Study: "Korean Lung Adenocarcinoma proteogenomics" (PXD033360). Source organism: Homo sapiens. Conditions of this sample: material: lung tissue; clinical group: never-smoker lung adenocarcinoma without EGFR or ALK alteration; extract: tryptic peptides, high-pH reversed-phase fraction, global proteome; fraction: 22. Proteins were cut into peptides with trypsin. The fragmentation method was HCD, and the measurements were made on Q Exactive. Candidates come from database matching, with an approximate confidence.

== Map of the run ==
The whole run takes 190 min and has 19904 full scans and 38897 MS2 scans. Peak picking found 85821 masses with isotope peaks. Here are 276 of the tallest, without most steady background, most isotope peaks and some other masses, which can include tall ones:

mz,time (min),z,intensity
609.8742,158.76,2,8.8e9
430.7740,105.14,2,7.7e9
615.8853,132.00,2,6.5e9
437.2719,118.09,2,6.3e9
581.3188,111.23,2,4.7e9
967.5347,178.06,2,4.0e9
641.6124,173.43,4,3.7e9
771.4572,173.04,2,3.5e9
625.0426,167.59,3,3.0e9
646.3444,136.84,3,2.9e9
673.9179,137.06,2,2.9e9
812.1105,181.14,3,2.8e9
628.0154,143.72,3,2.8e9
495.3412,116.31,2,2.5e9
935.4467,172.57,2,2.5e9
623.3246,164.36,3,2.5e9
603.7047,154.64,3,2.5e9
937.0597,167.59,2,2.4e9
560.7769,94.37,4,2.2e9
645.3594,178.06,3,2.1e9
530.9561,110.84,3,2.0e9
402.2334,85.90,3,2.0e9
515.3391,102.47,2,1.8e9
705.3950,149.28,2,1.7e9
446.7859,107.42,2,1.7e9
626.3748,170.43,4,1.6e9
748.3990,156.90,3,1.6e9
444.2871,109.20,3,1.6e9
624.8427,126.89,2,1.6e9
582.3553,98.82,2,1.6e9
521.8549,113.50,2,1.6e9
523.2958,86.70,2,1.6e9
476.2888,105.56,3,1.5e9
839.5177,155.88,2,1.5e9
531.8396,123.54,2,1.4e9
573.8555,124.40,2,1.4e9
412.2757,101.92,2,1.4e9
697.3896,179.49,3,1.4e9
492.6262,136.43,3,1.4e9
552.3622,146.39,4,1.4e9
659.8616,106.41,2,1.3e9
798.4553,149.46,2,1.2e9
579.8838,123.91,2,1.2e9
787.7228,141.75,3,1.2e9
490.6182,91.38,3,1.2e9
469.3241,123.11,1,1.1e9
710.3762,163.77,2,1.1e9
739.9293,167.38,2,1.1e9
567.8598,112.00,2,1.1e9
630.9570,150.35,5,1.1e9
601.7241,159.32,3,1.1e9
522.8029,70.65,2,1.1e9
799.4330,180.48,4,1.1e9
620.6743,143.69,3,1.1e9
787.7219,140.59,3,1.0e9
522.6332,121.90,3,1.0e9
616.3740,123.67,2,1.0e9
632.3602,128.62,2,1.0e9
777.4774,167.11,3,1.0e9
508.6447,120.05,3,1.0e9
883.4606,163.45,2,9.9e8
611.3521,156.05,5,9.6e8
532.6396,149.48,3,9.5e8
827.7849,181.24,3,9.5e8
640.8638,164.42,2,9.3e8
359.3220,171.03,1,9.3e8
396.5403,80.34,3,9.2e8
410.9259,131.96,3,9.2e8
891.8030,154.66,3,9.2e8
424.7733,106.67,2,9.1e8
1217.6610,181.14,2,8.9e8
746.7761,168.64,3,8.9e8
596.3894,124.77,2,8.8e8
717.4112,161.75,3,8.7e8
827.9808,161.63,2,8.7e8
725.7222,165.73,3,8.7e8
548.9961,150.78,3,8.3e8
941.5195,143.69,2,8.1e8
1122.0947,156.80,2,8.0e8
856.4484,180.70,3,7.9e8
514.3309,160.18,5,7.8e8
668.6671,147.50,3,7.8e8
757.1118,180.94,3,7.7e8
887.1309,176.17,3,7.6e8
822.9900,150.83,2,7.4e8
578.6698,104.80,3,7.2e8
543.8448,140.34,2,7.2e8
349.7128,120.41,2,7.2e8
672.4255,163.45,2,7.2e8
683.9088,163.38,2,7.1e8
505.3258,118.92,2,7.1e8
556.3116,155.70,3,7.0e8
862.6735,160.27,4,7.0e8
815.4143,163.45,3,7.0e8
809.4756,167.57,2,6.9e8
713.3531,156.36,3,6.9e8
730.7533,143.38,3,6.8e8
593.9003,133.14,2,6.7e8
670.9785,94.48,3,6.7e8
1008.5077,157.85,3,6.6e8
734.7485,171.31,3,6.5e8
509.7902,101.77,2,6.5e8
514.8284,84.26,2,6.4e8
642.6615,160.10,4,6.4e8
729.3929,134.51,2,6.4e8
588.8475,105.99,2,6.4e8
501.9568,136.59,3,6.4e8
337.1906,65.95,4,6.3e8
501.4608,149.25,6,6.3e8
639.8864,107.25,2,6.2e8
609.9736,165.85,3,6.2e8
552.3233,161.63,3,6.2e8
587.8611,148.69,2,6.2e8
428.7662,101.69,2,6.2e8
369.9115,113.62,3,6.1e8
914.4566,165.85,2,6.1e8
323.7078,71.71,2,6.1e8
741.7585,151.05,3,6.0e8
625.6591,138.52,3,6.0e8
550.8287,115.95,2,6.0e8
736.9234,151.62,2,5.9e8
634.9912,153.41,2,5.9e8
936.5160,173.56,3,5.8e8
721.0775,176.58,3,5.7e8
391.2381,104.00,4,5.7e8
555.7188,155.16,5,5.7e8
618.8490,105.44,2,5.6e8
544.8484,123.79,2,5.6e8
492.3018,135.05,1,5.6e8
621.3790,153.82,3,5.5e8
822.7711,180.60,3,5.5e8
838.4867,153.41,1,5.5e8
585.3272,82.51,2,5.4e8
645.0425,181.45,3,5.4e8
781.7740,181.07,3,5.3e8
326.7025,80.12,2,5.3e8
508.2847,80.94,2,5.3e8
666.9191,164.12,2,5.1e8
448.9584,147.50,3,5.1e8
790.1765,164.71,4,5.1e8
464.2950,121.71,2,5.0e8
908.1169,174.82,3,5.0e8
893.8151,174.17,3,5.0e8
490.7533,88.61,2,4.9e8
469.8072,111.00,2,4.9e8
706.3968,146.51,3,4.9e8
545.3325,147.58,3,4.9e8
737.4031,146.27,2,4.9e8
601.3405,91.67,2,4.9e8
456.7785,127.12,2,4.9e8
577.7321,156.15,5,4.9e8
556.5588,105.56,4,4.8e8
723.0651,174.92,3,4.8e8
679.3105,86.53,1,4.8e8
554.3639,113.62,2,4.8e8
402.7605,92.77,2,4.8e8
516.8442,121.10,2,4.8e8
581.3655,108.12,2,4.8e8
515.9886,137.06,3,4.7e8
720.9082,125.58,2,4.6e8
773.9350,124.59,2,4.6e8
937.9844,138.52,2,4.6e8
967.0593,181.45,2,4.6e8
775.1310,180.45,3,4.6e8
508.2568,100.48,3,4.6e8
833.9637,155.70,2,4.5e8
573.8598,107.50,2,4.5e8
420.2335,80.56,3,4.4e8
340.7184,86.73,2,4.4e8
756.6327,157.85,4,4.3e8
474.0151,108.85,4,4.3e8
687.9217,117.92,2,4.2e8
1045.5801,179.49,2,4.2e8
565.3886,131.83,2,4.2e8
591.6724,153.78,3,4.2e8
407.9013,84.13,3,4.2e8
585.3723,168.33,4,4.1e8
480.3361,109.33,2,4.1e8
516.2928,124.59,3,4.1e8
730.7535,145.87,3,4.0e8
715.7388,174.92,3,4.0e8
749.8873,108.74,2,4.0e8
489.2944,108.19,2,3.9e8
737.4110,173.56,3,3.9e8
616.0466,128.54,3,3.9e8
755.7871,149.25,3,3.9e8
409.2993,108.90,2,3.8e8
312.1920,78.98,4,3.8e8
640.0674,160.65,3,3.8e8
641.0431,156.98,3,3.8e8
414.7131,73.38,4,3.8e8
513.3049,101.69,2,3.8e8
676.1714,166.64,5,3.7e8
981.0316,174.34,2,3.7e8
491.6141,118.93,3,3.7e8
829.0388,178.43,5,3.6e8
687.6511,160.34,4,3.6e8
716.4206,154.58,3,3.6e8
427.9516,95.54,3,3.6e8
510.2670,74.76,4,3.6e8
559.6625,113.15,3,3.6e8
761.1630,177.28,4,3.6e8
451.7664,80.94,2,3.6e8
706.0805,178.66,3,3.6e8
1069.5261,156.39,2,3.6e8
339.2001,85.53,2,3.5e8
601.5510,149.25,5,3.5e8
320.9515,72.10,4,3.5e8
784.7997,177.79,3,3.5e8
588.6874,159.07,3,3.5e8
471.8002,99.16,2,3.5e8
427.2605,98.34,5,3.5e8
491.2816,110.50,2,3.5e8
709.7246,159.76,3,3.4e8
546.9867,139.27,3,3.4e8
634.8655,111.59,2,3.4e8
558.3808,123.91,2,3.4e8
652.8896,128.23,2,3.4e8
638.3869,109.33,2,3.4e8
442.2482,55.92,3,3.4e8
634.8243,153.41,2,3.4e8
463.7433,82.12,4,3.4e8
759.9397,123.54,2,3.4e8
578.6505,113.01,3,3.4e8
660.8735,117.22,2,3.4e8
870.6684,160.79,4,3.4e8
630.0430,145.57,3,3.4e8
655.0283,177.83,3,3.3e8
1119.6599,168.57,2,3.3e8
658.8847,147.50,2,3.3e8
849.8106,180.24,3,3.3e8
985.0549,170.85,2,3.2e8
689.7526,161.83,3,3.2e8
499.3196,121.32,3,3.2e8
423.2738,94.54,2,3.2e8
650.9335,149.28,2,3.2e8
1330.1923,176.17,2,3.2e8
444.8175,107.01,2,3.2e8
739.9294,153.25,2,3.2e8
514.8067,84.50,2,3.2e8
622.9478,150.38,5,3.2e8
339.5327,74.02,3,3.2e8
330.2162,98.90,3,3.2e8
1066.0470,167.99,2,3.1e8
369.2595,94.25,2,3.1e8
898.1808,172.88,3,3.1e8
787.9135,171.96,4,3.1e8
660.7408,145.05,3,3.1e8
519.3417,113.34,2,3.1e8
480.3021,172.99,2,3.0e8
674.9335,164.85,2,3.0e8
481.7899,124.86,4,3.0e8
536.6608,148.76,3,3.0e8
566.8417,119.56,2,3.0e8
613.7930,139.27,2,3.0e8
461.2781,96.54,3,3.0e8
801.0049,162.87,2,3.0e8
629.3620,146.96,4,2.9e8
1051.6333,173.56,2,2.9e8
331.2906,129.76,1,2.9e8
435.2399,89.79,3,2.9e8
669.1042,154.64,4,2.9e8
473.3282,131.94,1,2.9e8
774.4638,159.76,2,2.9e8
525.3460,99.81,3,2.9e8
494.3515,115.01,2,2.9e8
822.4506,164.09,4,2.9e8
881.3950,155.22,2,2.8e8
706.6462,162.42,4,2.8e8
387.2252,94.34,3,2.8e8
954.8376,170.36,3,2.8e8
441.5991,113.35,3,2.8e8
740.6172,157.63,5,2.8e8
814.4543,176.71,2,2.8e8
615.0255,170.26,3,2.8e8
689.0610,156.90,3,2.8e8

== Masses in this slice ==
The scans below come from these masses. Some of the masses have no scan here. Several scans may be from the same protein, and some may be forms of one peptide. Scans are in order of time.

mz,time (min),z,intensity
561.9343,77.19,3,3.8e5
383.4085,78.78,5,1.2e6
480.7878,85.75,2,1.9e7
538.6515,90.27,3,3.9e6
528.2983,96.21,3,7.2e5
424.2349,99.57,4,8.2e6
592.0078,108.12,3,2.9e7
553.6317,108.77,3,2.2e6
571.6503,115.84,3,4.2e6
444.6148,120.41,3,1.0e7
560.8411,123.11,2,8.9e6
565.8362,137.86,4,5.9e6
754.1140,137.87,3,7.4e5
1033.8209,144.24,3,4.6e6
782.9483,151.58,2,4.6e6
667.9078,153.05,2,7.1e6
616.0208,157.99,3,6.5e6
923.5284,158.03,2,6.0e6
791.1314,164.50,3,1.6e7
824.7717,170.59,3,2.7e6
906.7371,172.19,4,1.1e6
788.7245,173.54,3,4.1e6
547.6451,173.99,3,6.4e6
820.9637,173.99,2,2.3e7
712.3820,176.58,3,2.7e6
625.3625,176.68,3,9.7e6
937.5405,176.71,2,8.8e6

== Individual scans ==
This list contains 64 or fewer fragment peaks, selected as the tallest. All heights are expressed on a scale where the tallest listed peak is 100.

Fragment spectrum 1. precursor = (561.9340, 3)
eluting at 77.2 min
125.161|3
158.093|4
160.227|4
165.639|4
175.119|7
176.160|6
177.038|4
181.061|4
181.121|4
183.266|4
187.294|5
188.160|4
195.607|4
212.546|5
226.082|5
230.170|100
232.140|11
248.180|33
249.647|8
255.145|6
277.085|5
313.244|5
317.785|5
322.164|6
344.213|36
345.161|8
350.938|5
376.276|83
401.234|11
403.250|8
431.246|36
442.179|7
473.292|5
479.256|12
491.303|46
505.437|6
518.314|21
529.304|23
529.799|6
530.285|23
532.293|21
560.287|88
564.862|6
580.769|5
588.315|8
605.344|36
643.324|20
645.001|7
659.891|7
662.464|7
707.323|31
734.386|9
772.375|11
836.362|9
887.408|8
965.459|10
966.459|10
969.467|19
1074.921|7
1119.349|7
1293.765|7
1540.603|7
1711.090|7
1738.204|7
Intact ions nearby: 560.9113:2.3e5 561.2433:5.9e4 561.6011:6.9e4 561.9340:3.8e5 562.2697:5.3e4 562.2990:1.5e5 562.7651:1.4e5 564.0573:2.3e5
Proposed peptides:
#1 [+229.1629]-NSEM[+15.9949]ENENDK[+229.1629]	firm
From: DCC-interacting protein 13-beta (APPL2, Q8NEU8)
Peak annotations: 230.170 whole tag | 277.085 internal EM[+15.9949] | 344.213 b1 | 376.276 y1 | 403.250 a2 | 431.246 b2 | 473.292 y2-18 | 491.303 y2 | 532.293 a3 | 560.287 b3 | 588.315 y3-17 | 605.344 y3 | 643.324 b4-64 | 707.323 b4 | 734.386 y4 | 836.362 b5

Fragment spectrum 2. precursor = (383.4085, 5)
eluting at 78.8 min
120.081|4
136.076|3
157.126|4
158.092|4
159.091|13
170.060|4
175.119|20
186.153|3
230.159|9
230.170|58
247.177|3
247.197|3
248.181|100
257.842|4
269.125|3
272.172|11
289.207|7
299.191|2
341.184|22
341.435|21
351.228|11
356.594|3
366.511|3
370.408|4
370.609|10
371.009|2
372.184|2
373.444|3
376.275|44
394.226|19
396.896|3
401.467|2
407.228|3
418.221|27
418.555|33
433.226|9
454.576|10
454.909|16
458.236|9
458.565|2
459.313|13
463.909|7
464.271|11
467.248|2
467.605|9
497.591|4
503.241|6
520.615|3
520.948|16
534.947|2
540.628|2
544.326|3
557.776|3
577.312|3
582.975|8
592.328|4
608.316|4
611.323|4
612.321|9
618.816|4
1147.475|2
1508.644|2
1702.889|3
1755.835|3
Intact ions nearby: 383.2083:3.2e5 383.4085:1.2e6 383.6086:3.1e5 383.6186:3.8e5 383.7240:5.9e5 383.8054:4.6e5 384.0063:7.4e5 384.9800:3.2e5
Proposed peptides: no confident match

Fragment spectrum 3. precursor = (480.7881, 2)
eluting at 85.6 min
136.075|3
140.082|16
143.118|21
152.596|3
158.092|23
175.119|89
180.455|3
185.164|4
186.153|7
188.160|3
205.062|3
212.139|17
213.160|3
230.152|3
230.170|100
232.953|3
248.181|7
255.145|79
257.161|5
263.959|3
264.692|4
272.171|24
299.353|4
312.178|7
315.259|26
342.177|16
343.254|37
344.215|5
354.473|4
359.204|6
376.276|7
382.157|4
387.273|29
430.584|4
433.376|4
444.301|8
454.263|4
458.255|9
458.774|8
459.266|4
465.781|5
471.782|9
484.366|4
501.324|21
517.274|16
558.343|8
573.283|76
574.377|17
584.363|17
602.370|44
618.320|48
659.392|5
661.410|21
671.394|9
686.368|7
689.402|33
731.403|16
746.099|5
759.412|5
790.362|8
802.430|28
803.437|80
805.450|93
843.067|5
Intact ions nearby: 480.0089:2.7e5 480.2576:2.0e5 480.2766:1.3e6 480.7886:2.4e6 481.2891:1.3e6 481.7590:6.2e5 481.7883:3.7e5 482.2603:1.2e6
Proposed peptides:
#1 [+229.1629]-ITGTSPR	firm
From: Matrix-remodeling-associated protein 5 (MXRA5, Q9NR99)
Peak annotations: 158.092 y1-17 | 175.119 y1 | 230.170 whole tag | 255.145 y2-17 | 272.171 y2 | 315.259 a1 | 342.177 y3-17 | 343.254 b1 | 359.204 y3 | 444.301 b2 | 471.782 precursor-18^2+ | 501.324 b3 | 517.274 y5 | 574.377 a4 | 584.363 b4-18 | 602.370 b4 | 618.320 y6 | 661.410 a5 | 671.394 b5-18 | 689.402 b5

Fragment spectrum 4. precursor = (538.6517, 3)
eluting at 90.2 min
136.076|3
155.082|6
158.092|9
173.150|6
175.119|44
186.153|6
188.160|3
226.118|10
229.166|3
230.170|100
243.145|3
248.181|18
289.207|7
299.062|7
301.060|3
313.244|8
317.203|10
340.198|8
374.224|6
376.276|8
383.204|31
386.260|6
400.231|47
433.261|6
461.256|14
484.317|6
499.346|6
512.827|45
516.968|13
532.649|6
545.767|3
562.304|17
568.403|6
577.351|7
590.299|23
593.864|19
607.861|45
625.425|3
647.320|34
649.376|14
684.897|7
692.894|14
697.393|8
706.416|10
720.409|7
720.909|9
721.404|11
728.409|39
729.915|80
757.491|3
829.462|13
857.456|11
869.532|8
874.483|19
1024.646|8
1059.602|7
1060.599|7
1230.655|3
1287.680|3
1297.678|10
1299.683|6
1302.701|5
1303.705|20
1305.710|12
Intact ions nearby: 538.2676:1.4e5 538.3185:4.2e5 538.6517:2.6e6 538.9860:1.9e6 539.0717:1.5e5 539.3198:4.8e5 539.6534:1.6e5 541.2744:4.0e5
Proposed peptides:
#1 [+229.1629]-SGSEGPLK[+229.1629]PGAR	firm
From: Collagen alpha-1(XVIII) chain (COL18A1, P39060)
Peak annotations: 155.082 internal GP | 158.092 y1-17 | 175.119 y1 | 226.118 internal PGA | 230.170 whole tag | 289.207 a1 | 317.203 b1 | 374.224 b2 | 383.204 y4-17 | 400.231 y4 | 433.261 a3 | 461.256 b3 | 484.317 y7^2+ | 512.827 y8^2+ | 532.649 precursor-18^3+ | 562.304 a4 | 568.403 internal PLK[+229.1629] | 577.351 y9^2+ | 590.299 b4 | 607.861 b8^2+ | 625.425 internal GPLK[+229.1629] | 647.320 b5 | 649.376 y11^2+ | 684.897 b10^2+ | 757.491 y5 | 829.462 a7 | 857.456 b7 | 1024.646 y8

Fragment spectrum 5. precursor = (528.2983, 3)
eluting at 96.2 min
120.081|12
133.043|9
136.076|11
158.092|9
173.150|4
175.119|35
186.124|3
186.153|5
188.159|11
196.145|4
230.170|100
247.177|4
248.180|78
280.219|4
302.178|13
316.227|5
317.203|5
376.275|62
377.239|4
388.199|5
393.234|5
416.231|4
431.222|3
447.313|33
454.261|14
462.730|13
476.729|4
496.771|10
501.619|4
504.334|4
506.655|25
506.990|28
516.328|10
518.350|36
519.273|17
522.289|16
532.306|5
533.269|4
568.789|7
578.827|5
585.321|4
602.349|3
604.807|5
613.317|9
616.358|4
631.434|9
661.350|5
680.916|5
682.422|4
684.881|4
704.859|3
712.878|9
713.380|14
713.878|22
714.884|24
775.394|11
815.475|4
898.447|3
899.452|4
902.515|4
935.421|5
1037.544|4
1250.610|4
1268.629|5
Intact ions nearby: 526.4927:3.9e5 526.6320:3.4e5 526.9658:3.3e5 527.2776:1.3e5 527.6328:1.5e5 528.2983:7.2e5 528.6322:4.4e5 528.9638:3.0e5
Proposed peptides:
#1 [+229.1629]-YRENC[+57.0215]LAAK[+229.1629]	firm
From: Cell cycle checkpoint protein RAD17 (RAD17, O75943)
Peak annotations: 133.043 C(cam) immonium | 136.076 Y immonium | 230.170 whole tag | 376.275 y1 | 388.199 b4-17^2+ | 393.234 b1 | 447.313 y2 | 476.729 b5^2+ | 518.350 y3 | 522.289 precursor-18^3+ | 532.306 b2-17 | 533.269 b6^2+ | 568.789 b7^2+ | 631.434 y4 | 661.350 b3-17 | 775.394 b4-17 | 935.421 b5-17

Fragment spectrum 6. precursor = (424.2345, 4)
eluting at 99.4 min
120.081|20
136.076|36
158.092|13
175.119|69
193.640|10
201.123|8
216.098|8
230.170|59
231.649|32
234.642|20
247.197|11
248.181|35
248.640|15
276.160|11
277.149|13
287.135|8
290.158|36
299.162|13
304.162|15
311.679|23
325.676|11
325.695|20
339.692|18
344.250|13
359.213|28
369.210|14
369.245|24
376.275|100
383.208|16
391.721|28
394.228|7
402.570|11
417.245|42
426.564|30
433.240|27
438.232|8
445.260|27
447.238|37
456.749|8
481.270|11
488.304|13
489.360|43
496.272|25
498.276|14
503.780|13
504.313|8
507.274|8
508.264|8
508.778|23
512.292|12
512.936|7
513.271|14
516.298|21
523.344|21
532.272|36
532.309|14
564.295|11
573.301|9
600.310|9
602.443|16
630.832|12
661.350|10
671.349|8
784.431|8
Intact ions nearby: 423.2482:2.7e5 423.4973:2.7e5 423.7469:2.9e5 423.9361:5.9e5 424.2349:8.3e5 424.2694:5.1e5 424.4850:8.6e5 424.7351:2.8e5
Proposed peptides:
#1 [+229.1629]-RYESQLRDLER	firm
From: Prefoldin subunit 6 (PFDN6, O15212)
Peak annotations: 136.076 Y immonium | 158.092 y1-17 | 175.119 y1 | 193.640 b1^2+ | 230.170 whole tag | 287.135 y2-17 | 304.162 y2 | 339.692 b3^2+ | 383.208 b4^2+ | 417.245 y3 | 426.564 b8^3+ | 438.232 b5-18^2+ | 447.238 b5^2+ | 456.749 y7-17^2+ | 503.780 b6^2+ | 507.274 b10^3+ | 508.778 y8^2+ | 532.272 y4 | 532.309 b2-17 | 564.295 y9-18^2+ | 573.301 y9^2+ | 630.832 b8-17^2+ | 661.350 b3-17 | 671.349 y5-17 | 784.431 y6-17

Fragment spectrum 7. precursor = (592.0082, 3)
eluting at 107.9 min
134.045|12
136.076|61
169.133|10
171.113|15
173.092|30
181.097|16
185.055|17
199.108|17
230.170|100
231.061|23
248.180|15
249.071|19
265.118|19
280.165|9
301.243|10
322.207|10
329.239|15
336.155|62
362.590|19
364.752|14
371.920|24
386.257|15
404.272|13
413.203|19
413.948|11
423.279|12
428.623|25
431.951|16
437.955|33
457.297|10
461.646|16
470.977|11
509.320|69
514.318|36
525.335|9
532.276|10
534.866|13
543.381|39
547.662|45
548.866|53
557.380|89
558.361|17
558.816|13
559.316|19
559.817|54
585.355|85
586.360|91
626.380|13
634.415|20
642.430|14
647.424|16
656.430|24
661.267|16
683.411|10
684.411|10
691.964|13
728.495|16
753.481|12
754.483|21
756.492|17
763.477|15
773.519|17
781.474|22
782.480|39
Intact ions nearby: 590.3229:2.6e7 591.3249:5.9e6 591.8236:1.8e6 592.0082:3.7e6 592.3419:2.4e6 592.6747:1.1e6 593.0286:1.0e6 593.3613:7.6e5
Proposed peptides:
#1 [+229.1629]-RGVTIK[+229.1629]PTVDDD	firm
From: Eukaryotic translation initiation factor 2 subunit 3B (EIF2S3B, Q2VIR3) (or a close relative)
Peak annotations: 134.045 y1 | 230.170 whole tag | 231.061 y2-18 | 249.071 y2 | 322.207 b4^2+ | 413.203 internal PTVD | 525.335 b3-17 | 548.866 b6-17^2+ | 557.380 b6^2+ | 626.380 b4-17 | 647.424 b8-18^2+ | 656.430 b8^2+ | 661.267 y6 | 728.495 a5 | 756.492 b5 | 763.477 b10^2+

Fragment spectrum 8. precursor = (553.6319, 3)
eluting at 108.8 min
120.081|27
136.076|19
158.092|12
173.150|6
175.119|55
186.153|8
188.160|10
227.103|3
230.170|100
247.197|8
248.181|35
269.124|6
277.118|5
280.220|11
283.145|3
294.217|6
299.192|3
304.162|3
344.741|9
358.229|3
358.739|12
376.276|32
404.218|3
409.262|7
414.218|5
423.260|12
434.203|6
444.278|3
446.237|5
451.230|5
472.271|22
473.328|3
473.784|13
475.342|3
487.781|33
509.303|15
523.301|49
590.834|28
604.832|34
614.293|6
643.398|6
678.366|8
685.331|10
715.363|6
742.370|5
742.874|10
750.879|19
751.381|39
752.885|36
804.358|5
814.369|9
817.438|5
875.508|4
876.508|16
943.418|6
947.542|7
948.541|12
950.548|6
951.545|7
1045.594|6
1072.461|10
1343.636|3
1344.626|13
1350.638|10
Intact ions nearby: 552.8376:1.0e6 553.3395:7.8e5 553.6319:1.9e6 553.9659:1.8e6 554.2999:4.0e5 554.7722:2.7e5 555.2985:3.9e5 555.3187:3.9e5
Proposed peptides:
#1 [+229.1629]-K[+229.1629]EEEAYFER	firm
From: Pre-mRNA-splicing factor 18 (PRPF18, Q99633)
Peak annotations: 120.081 F immonium | 136.076 Y immonium | 158.092 y1-17 | 175.119 y1 | 230.170 whole tag | 294.217 b1^2+ | 304.162 y2 | 358.739 b2^2+ | 423.260 b3^2+ | 434.203 y3-17 | 451.230 y3 | 487.781 b4^2+ | 523.301 b5^2+ | 604.832 b6^2+ | 614.293 y4 | 678.366 b7^2+ | 685.331 y5 | 814.369 y6 | 943.418 y7 | 1045.594 b5 | 1072.461 y8

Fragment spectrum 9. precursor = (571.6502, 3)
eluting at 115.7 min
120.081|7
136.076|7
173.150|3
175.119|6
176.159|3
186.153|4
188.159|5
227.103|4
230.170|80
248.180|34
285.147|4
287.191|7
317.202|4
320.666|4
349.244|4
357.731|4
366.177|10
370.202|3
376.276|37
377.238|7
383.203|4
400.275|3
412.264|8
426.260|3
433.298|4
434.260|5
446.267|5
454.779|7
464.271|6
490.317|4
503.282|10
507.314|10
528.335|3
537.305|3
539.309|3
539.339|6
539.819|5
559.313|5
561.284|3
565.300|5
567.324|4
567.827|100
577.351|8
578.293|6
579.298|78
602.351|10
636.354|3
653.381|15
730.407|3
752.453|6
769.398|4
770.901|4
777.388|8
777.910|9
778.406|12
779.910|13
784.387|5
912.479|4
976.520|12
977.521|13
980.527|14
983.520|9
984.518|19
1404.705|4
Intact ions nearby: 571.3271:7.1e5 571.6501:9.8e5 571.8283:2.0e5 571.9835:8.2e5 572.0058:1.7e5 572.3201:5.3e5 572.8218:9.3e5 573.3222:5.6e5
Proposed peptides:
#1 [+229.1629]-FSDPERVNYK[+229.1629]	firm
From: Epithelial splicing regulatory protein 1 (ESRP1, Q6NXG1)
Peak annotations: 120.081 F immonium | 136.076 Y immonium | 227.103 internal PE | 230.170 whole tag | 349.244 a1 | 376.276 y1 | 377.238 b1 | 383.203 internal PER | 454.779 y5^2+ | 464.271 b2 | 539.339 y2 | 559.313 y7-17^2+ | 561.284 b3-18 | 567.827 y7^2+ | 579.298 b3 | 636.354 y3-17 | 653.381 y3 | 752.453 y4

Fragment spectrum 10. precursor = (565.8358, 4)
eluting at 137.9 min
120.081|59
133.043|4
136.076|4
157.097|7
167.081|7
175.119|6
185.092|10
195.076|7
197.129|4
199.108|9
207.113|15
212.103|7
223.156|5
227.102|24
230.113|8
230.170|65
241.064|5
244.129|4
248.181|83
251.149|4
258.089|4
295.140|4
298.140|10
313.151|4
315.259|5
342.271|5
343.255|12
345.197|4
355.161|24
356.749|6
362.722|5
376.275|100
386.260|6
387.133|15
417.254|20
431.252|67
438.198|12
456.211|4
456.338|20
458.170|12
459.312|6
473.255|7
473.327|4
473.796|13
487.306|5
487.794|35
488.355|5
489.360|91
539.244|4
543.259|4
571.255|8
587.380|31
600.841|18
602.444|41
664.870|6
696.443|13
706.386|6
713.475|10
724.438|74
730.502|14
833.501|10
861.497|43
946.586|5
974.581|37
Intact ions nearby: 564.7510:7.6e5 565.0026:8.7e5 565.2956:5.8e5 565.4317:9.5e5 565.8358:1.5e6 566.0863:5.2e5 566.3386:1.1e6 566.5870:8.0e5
Proposed peptides:
#1 [+229.1629]-ILMHHIPEQTTQLLK[+229.1629]	firm
From: Vacuolar protein sorting-associated protein 11 homolog (VPS11, Q9H270)
Peak annotations: 199.108 internal PE-28 | 212.103 internal QT-18 | 223.156 internal HI-28 | 227.102 internal PE | 230.113 internal QT | 230.170 whole tag | 251.149 internal HI | 315.259 a1 | 343.255 b1 | 355.161 internal PEQ | 362.722 b4^2+ | 376.275 y1 | 431.252 b5^2+ | 456.211 internal PEQT | 456.338 b2 | 487.794 b6^2+ | 489.360 y2 | 587.380 b3 | 600.841 b8^2+ | 602.444 y3 | 664.870 b9^2+ | 696.443 a4 | 706.386 b10-18^2+ | 713.475 y4-17 | 724.438 b4 | 730.502 y4 | 833.501 a5 | 861.497 b5 | 946.586 a6 | 974.581 b6

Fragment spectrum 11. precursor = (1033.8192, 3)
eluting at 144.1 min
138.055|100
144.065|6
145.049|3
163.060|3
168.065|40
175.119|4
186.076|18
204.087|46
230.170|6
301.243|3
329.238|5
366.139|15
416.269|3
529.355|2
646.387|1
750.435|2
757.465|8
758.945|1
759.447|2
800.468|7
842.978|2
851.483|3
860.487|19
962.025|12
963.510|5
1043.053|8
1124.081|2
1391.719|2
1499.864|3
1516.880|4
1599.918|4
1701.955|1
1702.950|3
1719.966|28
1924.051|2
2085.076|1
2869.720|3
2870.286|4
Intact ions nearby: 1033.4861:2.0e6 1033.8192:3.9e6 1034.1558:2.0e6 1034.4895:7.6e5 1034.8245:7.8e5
Proposed peptides:
#1 [+229.1629]-VSLLDN[+1581.5551]GTLTVR as its M+1 isotope	good
From: Matrix-remodeling-associated protein 5 (MXRA5, Q9NR99)
Peak annotations: 138.055 ox HexNAc fragment | 144.065 ox HexNAc fragment | 168.065 ox HexNAc-2H2O | 175.119 y1 | 186.076 ox HexNAc-H2O | 204.087 ox HexNAc | 230.170 whole tag | 301.243 a1 | 329.238 b1 | 366.139 ox HexHexNAc | 416.269 b2 | 529.355 b3 | 646.387 y6 | 757.465 b5 | 758.945 Y0^2+ | 759.447 Y0^2+ isotope | 860.487 Y1^2+ | 962.025 Y2^2+ | 1043.053 Y3^2+ | 1124.081 Y4^2+ | 1516.880 Y0 | 1719.966 Y1

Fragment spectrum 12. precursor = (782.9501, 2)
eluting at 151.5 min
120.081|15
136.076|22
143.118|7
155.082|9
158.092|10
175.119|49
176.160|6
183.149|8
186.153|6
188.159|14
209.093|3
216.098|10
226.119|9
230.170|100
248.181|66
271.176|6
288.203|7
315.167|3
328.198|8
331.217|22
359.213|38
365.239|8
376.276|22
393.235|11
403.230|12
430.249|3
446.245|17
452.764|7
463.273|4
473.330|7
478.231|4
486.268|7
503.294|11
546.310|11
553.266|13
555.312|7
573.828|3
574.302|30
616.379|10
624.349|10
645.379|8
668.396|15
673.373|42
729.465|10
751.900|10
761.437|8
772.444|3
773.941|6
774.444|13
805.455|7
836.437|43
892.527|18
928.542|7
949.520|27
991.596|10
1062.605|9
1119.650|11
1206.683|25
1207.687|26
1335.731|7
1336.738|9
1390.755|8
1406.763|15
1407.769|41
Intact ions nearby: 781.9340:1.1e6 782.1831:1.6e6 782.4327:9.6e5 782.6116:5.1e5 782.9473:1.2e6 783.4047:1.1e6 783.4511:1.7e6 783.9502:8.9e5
Proposed peptides:
#1 [+229.1629]-ESQVYLLGTGLR	firm
From: Lymphocyte cytosolic protein 2 (LCP2, Q13094)
Peak annotations: 136.076 Y immonium | 158.092 y1-17 | 175.119 y1 | 216.098 internal SQ | 230.170 whole tag | 271.176 y2-17 | 288.203 y2 | 315.167 internal SQV | 328.198 y3-17 | 331.217 a1 | 359.213 b1 | 365.239 y7^2+ | 446.245 b2 | 478.231 internal SQVY | 486.268 y5-17 | 503.294 y5 | 546.310 a3 | 574.302 b3 | 616.379 y6 | 645.379 a4 | 673.373 b4 | 729.465 y7 | 773.941 precursor-18^2+ | 836.437 b5 | 892.527 y8 | 949.520 b6 | 991.596 y9 | 1062.605 b7 | 1119.650 y10 | 1206.683 y11 | 1207.687 y11 isotope

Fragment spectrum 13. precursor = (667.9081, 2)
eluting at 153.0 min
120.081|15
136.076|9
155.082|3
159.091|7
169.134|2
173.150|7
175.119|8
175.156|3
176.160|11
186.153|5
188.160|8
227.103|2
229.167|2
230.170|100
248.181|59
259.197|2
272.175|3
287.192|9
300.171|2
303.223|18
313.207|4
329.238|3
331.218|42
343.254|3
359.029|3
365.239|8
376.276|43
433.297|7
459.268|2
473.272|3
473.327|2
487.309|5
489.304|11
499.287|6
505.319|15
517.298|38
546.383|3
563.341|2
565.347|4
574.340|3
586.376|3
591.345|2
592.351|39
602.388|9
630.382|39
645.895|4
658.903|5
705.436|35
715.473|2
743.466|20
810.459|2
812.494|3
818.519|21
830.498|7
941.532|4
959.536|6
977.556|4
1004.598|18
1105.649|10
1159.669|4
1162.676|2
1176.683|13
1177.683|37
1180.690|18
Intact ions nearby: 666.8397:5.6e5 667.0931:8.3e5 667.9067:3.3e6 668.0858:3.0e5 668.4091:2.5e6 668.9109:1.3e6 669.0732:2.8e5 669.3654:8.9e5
Proposed peptides:
#1 [+229.1629]-TWLLSEK[+229.1629]	firm
From: Protein kish-B (TMEM167B, Q9NRX6)
Peak annotations: 159.091 W immonium | 230.170 whole tag | 272.175 internal WL-28 | 300.171 internal WL | 303.223 a1 | 331.218 b1 | 376.276 y1 | 487.309 y2-18 | 489.304 a2 | 499.287 b2-18 | 505.319 y2 | 517.298 b2 | 574.340 y3-18 | 592.351 y3 | 602.388 a3 | 630.382 b3 | 658.903 precursor-18^2+ | 705.436 y4 | 715.473 a4 | 743.466 b4 | 812.494 b5-18 | 818.519 y5 | 830.498 b5 | 941.532 b6-18 | 959.536 b6 | 1004.598 y6

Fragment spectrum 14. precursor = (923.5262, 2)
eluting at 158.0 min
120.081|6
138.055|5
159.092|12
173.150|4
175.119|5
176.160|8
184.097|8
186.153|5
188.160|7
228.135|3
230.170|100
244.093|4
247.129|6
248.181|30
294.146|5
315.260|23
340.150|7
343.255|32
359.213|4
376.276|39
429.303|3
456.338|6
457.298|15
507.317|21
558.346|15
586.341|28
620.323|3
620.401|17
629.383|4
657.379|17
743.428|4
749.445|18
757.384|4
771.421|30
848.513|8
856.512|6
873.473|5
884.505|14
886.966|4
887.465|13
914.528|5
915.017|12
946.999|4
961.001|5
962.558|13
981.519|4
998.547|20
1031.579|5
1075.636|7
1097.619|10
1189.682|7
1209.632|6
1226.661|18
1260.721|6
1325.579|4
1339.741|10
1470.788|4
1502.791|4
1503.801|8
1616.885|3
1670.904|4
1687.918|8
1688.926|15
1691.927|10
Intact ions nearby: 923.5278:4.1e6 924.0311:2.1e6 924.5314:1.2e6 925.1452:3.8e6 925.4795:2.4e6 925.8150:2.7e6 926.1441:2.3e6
Proposed peptides:
#1 [+229.1629]-LNEANLNVELMK[+229.1629]	firm
From: N-terminal kinase-like protein (SCYL1, Q96KG9)
Peak annotations: 228.135 internal NL | 230.170 whole tag | 244.093 internal NE | 315.260 a1 | 343.255 b1 | 376.276 y1 | 429.303 a2 | 457.298 b2 | 507.317 y2 | 558.346 a3 | 586.341 b3 | 620.401 y3 | 629.383 a4 | 657.379 b4 | 743.428 a5 | 749.445 y4 | 771.421 b5 | 848.513 y5 | 856.512 a6 | 884.505 b6 | 914.528 precursor-18^2+ | 915.017 precursor-17^2+ | 962.558 y6 | 981.519 b7-17 | 998.547 b7 | 1075.636 y7 | 1097.619 b8 | 1189.682 y8 | 1209.632 b9-17 | 1226.661 b9 | 1260.721 y9 | 1339.741 b10 | 1470.788 b11 | 1503.801 y11

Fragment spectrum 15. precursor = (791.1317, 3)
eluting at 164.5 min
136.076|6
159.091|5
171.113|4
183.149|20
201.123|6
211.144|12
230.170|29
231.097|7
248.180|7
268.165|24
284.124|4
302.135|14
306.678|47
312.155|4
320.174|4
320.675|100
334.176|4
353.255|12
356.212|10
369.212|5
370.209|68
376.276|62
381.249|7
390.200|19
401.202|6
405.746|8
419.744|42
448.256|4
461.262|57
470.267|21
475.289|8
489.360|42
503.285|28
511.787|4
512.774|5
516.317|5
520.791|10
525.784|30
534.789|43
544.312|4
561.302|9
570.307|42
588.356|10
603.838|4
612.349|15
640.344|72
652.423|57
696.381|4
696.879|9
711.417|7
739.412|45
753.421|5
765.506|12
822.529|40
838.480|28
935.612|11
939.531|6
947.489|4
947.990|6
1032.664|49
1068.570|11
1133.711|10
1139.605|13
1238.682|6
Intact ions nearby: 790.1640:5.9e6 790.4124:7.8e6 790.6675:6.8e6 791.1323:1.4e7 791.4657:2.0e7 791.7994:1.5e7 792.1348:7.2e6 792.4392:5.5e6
Proposed peptides:
#1 [+229.1629]-C[+57.0215]LHVVTEAVTPLGIYLK[+229.1629]	firm
From: N-terminal kinase-like protein (SCYL1, Q96KG9)
Peak annotations: 136.076 Y immonium | 171.113 internal AV | 183.149 internal PL-28 | 201.123 internal VT | 211.144 internal PL | 230.170 whole tag | 231.097 internal TE | 268.165 internal PLG | 284.124 internal TEA-18 | 302.135 internal TEA | 320.675 b3^2+ | 334.176 internal GIY | 369.212 internal AVTP | 370.209 b4^2+ | 376.276 y1 | 381.249 internal PLGI | 390.200 b1 | 401.202 internal VTEA | 419.744 b5^2+ | 461.262 b6-18^2+ | 470.267 b6^2+ | 475.289 a2 | 489.360 y2 | 503.285 b2 | 525.784 b7-18^2+ | 534.789 b7^2+ | 544.312 internal PLGIY | 561.302 b8-18^2+ | 570.307 b8^2+ | 612.349 a3 | 640.344 b3 | 652.423 y3 | 711.417 a4 | 739.412 b4 | 765.506 y4 | 822.529 y5 | 838.480 b5 | 935.612 y6 | 939.531 b6 | 1032.664 y7 | 1068.570 b7 | 1133.711 y8 | 1139.605 b8 | 1238.682 b9

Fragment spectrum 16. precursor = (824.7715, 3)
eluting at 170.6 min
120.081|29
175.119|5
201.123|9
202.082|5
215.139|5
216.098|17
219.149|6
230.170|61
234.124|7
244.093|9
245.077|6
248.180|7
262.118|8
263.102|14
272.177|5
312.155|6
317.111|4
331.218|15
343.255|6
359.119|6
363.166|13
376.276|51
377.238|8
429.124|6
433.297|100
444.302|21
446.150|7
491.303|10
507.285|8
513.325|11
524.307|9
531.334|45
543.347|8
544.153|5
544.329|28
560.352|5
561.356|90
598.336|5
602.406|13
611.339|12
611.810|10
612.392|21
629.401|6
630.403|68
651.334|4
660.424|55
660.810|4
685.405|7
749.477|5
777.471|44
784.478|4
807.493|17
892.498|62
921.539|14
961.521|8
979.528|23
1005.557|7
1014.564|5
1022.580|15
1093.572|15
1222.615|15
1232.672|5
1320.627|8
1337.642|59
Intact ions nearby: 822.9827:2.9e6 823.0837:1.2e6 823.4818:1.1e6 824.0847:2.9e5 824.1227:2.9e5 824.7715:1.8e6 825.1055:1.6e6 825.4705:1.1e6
Proposed peptides:
#1 [+229.1629]-TLSVFDSNEDITNFVQGK[+229.1629]	firm
From: TBC1 domain family member 8B (TBC1D8B, Q0IIM8)
Peak annotations: 120.081 F immonium | 201.123 internal LS | 202.082 internal SN | 215.139 internal IT | 216.098 internal TN | 230.170 whole tag | 234.124 internal NF-28 | 244.093 internal NE | 245.077 internal ED | 262.118 internal NF | 263.102 internal FD | 317.111 internal DSN | 331.218 b1 | 359.119 internal NED | 363.166 internal TNF | 376.276 y1 | 433.297 y2 | 444.302 b2 | 446.150 internal DSNE | 513.325 b3-18 | 531.334 b3 | 543.347 y3-18 | 544.329 y3-17 | 561.356 y3 | 602.406 a4 | 612.392 b4-18 | 630.403 b4 | 660.424 y4 | 749.477 a5 | 777.471 b5 | 807.493 y5 | 892.498 b6 | 921.539 y6 | 961.521 b7-18 | 979.528 b7 | 1005.557 y7-17 | 1022.580 y7 | 1093.572 b8 | 1222.615 b9 | 1320.627 b10-17 | 1337.642 b10

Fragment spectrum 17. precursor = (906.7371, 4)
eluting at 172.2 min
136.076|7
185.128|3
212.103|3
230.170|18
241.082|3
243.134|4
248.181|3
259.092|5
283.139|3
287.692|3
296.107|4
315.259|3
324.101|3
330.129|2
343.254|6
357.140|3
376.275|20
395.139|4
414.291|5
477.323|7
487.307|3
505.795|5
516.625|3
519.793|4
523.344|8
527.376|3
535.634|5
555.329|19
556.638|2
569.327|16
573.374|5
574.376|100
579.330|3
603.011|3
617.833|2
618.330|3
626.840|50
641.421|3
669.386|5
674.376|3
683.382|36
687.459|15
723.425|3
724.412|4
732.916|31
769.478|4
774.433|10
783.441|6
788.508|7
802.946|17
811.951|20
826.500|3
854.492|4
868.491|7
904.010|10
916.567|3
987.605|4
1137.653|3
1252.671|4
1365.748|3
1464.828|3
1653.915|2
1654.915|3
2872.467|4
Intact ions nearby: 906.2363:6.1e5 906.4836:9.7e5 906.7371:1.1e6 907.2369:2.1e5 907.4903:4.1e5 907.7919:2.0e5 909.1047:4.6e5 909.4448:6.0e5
Proposed peptides:
#1 [+229.1629]-LAINQGM[+15.9949]EVDLVTGLAIEEAC[+57.0215]YAQTIPTK[+229.1629] as its M+1 isotope	good
From: Methylglutaconyl-CoA hydratase, mitochondrial (AUH, Q13825)
Peak annotations: 136.076 Y immonium | 230.170 whole tag | 287.692 y3^2+ | 315.259 a1 | 330.129 internal EEA | 343.254 b1 | 376.275 y1 | 395.139 internal AC[+57.0215]Y | 414.291 b2 | 477.323 y2 | 527.376 b3 | 574.376 y3 | 641.421 b4 | 687.459 y4 | 769.478 b5 | 788.508 y5 | 826.500 b6 | 916.567 y6 | 987.605 y7 | 1137.653 b9-64 | 1252.671 y21-17^2+ | 1464.828 b12-64 | 2872.467 b25-64

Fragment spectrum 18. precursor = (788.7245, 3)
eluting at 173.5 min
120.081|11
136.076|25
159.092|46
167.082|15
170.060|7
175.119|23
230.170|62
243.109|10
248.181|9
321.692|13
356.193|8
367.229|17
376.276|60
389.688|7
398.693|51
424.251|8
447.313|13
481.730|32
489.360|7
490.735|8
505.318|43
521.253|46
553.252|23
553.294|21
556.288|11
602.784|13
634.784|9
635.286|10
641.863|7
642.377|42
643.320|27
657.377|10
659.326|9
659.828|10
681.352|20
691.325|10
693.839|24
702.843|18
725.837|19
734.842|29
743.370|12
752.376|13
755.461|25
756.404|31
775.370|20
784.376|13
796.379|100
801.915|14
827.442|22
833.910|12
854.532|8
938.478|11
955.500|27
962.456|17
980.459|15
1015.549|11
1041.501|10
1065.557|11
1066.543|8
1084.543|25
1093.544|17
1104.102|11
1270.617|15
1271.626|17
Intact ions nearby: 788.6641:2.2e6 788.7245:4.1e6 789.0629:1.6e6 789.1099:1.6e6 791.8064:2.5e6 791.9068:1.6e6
Proposed peptides:
#1 [+229.1629]-HGEQDPSLWEQALSYFAR as its M+1 isotope	firm
From: Vacuolar protein sorting-associated protein 11 homolog (VPS11, Q9H270)
Peak annotations: 120.081 F immonium | 136.076 Y immonium | 159.092 W immonium | 175.119 y1 | 230.170 whole tag | 367.229 b1 | 389.688 b5-18^2+ | 398.693 b5^2+ | 424.251 b2 | 481.730 b7-18^2+ | 490.735 b7^2+ | 553.294 b3 | 556.288 y4 | 643.320 y5 | 681.352 b4 | 756.404 y6 | 796.379 b5 | 827.442 y7 | 938.478 y8-17 | 955.500 y8 | 962.456 b7-18 | 980.459 b7 | 1065.557 a8 | 1084.543 y9 | 1093.544 b8 | 1270.617 y10 | 1271.626 y10 isotope

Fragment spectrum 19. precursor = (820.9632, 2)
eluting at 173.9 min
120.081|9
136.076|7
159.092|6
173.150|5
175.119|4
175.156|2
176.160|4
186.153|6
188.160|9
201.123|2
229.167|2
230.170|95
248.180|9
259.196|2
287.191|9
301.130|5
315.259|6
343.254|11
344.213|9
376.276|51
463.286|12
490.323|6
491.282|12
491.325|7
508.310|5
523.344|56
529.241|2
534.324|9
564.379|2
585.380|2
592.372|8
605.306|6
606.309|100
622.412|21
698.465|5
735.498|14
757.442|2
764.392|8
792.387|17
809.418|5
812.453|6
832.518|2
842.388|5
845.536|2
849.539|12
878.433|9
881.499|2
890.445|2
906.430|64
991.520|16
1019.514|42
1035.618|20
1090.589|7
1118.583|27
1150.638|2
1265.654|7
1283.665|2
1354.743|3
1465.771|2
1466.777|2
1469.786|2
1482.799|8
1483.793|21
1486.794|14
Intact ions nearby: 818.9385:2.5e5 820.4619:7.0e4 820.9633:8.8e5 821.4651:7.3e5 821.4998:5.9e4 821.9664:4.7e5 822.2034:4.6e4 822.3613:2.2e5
Proposed peptides:
#1 [+229.1629]-GGFDWNLVFK[+229.1629]	firm
From: Polypeptide N-acetylgalactosaminyltransferase 2 (GALNT2, Q10471)
Peak annotations: 120.081 F immonium | 159.092 W immonium | 230.170 whole tag | 259.196 a1 | 287.191 b1 | 301.130 internal WN | 344.213 b2 | 376.276 y1 | 463.286 a3 | 491.282 b3 | 523.344 y2 | 529.241 internal DWNL | 606.309 b4 | 622.412 y3 | 735.498 y4 | 764.392 a5 | 792.387 b5 | 812.453 precursor-17^2+ | 832.518 y5-17 | 849.539 y5 | 878.433 a6 | 906.430 b6 | 991.520 a7 | 1019.514 b7 | 1035.618 y6 | 1090.589 a8 | 1118.583 b8 | 1150.638 y7 | 1265.654 b9 | 1354.743 y9

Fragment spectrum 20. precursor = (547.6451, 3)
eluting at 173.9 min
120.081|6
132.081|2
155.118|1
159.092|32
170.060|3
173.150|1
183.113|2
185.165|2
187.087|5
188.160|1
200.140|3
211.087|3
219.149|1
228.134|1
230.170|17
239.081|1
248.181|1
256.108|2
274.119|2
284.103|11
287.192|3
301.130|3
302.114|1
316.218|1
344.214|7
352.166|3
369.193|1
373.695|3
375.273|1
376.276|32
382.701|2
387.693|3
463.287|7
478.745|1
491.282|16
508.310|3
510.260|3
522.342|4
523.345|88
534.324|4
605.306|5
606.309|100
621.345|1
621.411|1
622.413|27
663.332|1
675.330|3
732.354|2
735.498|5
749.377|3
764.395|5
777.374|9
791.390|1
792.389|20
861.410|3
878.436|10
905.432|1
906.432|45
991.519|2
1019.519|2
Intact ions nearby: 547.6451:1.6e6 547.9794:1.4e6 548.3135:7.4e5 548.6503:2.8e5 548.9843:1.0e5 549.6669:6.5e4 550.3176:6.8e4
Same neutral mass as scan 19, at another charge and at about the same time. The peaks in common include that scan's b4, b5, b6, b7, y1, y2, y3 and y4.
Proposed peptides:
#1 [+229.1629]-GGFDWNLVFK[+229.1629]	firm
From: Polypeptide N-acetylgalactosaminyltransferase 2 (GALNT2, Q10471)
Peak annotations: 120.081 F immonium | 159.092 W immonium | 200.140 internal NL-28 | 228.134 internal NL | 230.170 whole tag | 274.119 internal DW-28 | 287.192 b1 | 301.130 internal WN | 302.114 internal DW | 316.218 a2 | 344.214 b2 | 376.276 y1 | 463.287 a3 | 491.282 b3 | 523.345 y2 | 606.309 b4 | 622.413 y3 | 735.498 y4 | 764.395 a5 | 792.389 b5 | 878.436 a6 | 906.432 b6 | 991.519 a7 | 1019.519 b7

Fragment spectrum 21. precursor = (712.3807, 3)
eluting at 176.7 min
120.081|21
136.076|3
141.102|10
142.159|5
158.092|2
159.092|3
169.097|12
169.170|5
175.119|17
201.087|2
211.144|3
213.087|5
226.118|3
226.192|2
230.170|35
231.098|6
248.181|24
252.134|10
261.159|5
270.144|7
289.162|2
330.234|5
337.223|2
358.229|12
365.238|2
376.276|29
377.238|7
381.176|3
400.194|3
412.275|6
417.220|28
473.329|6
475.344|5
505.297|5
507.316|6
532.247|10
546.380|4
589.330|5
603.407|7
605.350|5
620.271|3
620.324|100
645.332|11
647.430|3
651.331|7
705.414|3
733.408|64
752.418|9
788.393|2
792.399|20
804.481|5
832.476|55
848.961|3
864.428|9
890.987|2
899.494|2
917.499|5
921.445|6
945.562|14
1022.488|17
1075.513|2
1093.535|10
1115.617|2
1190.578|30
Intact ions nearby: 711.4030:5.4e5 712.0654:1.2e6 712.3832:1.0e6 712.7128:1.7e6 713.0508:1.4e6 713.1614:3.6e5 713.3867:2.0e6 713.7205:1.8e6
Proposed peptides:
#1 [+229.1629]-QFDIVLPATEFLDQNR	firm
From: DCC-interacting protein 13-beta (APPL2, Q8NEU8)
Peak annotations: 120.081 F immonium | 141.102 internal PA-28 | 158.092 y1-17 | 169.097 internal PA | 175.119 y1 | 211.144 internal LP | 213.087 internal TE-18 | 230.170 whole tag | 231.098 internal TE | 252.134 internal PAT-18 | 261.159 internal FL | 270.144 internal PAT | 289.162 y2 | 330.234 a1 | 358.229 b1 | 400.194 y3-17 | 417.220 y3 | 505.297 b2 | 532.247 y4 | 620.324 b3 | 645.332 y5 | 705.414 a4 | 733.408 b4 | 792.399 y6 | 804.481 a5 | 832.476 b5 | 921.445 y7 | 945.562 b6 | 1022.488 y8 | 1075.513 y9-18 | 1093.535 y9 | 1190.578 y10

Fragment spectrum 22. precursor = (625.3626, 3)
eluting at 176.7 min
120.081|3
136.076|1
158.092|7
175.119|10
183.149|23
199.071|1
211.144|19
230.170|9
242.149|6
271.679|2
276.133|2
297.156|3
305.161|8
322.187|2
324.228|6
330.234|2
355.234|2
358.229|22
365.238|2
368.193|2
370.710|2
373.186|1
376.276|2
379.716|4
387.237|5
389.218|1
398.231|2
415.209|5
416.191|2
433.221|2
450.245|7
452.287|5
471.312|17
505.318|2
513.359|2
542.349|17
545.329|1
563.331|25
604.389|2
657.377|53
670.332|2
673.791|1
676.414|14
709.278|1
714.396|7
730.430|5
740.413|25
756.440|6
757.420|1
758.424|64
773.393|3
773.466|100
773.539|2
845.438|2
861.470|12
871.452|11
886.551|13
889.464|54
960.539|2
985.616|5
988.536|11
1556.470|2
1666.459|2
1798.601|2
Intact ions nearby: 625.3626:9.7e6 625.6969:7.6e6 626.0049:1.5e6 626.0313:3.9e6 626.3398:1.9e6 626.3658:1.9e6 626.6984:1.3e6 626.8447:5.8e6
Proposed peptides:
#1 [+229.1629]-QLADTMVLPIIQFR	firm
From: DCC-interacting protein 13-beta (APPL2, Q8NEU8)
Peak annotations: 120.081 F immonium | 158.092 y1-17 | 175.119 y1 | 183.149 internal LP-28 | 211.144 internal LP | 230.170 whole tag | 242.149 internal IQ | 276.133 internal QF | 305.161 y2-17 | 322.187 y2 | 324.228 internal LPI | 330.234 a1 | 355.234 internal IIQ | 358.229 b1 | 387.237 y6^2+ | 389.218 internal IQF | 433.221 y3-17 | 450.245 y3 | 452.287 internal PIIQ | 471.312 b2 | 542.349 b3 | 563.331 y4 | 657.377 b4 | 676.414 y5 | 730.430 a5 | 740.413 b5-18 | 756.440 y6-17 | 758.424 b5 | 773.466 y6 | 861.470 a6 | 871.452 b6-18 | 886.551 y7 | 889.464 b6 | 960.539 a7 | 985.616 y8 | 988.536 b7

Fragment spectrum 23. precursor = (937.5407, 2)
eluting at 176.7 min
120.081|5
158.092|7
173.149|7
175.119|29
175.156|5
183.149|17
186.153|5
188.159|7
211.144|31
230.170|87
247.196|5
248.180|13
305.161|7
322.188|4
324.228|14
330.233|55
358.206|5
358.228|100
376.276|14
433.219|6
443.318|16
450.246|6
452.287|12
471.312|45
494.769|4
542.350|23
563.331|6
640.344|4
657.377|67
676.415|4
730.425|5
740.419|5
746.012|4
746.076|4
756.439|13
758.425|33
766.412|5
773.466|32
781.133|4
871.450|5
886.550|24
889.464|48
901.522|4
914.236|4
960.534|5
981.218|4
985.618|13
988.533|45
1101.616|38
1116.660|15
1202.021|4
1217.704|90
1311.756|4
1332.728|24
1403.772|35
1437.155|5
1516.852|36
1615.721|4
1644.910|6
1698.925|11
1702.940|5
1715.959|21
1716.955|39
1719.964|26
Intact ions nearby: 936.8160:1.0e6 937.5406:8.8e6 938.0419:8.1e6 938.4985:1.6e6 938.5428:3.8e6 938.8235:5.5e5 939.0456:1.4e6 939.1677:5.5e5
Same neutral mass as scan 22, at another charge and at about the same time. The peaks in common include scan 22's y1, y2, y3, y4, y5, y6, y7 and y8.
Proposed peptides:
#1 [+229.1629]-QLADTMVLPIIQFR	firm
From: DCC-interacting protein 13-beta (APPL2, Q8NEU8)
Peak annotations: 120.081 F immonium | 158.092 y1-17 | 175.119 y1 | 183.149 internal LP-28 | 211.144 internal LP | 230.170 whole tag | 305.161 y2-17 | 322.188 y2 | 324.228 internal LPI | 330.233 a1 | 358.228 b1 | 433.219 y3-17 | 443.318 a2 | 450.246 y3 | 452.287 internal PIIQ | 471.312 b2 | 542.350 b3 | 563.331 y4 | 640.344 b4-17 | 657.377 b4 | 676.415 y5 | 730.425 a5 | 740.419 b5-18 | 756.439 y6-17 | 758.425 b5 | 773.466 y6 | 871.450 b6-18 | 886.550 y7 | 889.464 b6 | 960.534 a7 | 985.618 y8 | 988.533 b7 | 1101.616 b8 | 1116.660 y9 | 1217.704 y10 | 1311.756 b10 | 1332.728 y11 | 1403.772 y12 | 1516.852 y13

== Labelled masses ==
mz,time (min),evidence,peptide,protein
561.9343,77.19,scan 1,[+229.1629]-NSEM[+15.9949]ENENDK[+229.1629],APPL2
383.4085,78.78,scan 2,unknown,-
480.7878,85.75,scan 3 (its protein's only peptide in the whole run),[+229.1629]-ITGTSPR,MXRA5 (rests on one peptide)
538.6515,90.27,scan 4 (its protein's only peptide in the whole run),[+229.1629]-SGSEGPLK[+229.1629]PGAR,COL18A1 (rests on one peptide)
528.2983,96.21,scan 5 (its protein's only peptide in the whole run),[+229.1629]-YRENC[+57.0215]LAAK[+229.1629],RAD17 (rests on one peptide)
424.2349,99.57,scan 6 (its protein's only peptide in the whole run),[+229.1629]-RYESQLRDLER,PFDN6 (rests on one peptide)
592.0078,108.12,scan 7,[+229.1629]-RGVTIK[+229.1629]PTVDDD,EIF2S3B (or a close relative)
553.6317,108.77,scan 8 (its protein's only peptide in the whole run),[+229.1629]-K[+229.1629]EEEAYFER,PRPF18 (rests on one peptide)
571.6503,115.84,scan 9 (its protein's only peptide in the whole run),[+229.1629]-FSDPERVNYK[+229.1629],ESRP1 (rests on one peptide)
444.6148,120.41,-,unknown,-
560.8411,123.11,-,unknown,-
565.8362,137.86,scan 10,[+229.1629]-ILMHHIPEQTTQLLK[+229.1629],VPS11
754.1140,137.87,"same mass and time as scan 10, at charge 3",[+229.1629]-ILMHHIPEQTTQLLK[+229.1629],VPS11
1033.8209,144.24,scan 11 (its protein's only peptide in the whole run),[+229.1629]-VSLLDN[+1581.5551]GTLTVR as its M+1 isotope,MXRA5 (rests on one peptide)
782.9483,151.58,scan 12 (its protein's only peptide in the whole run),[+229.1629]-ESQVYLLGTGLR,LCP2 (rests on one peptide)
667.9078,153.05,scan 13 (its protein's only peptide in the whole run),[+229.1629]-TWLLSEK[+229.1629],TMEM167B (rests on one peptide)
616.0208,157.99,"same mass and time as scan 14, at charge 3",[+229.1629]-LNEANLNVELMK[+229.1629],SCYL1
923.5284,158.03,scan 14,[+229.1629]-LNEANLNVELMK[+229.1629],SCYL1
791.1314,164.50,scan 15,[+229.1629]-C[+57.0215]LHVVTEAVTPLGIYLK[+229.1629],SCYL1
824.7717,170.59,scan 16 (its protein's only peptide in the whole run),[+229.1629]-TLSVFDSNEDITNFVQGK[+229.1629],TBC1D8B (rests on one peptide)
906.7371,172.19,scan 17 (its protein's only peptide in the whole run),[+229.1629]-LAINQGM[+15.9949]EVDLVTGLAIEEAC[+57.0215]YAQTIPTK[+229.1629] as its M+1 isotope,AUH (rests on one peptide)
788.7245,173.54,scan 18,[+229.1629]-HGEQDPSLWEQALSYFAR as its M+1 isotope,VPS11
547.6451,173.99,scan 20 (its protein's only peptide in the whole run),[+229.1629]-GGFDWNLVFK[+229.1629],GALNT2 (rests on one peptide)
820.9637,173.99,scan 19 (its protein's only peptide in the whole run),[+229.1629]-GGFDWNLVFK[+229.1629],GALNT2 (rests on one peptide)
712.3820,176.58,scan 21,[+229.1629]-QFDIVLPATEFLDQNR,APPL2
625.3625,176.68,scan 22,[+229.1629]-QLADTMVLPIIQFR,APPL2
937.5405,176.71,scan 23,[+229.1629]-QLADTMVLPIIQFR,APPL2

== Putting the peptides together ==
- Scans 1, 21, 22 and 23: 3 peptides of DCC-interacting protein 13-beta (APPL2, Q8NEU8). These scans cover residues 106-119, 419-428 and 451-466 of its 664 residues.
- Scans 3 and 11: 2 peptides of Matrix-remodeling-associated protein 5 (MXRA5, Q9NR99). These scans cover residues 2148-2154 and 2688-2699 of its 2828 residues.
- Scans 10 and 18: 2 peptides of Vacuolar protein sorting-associated protein 11 homolog (VPS11, Q9H270). These scans cover residues 551-565 and 712-729 of its 941 residues.
- Scans 14 and 15: 2 peptides of N-terminal kinase-like protein (SCYL1, Q96KG9). These scans cover residues 88-104 and 419-430 of its 808 residues.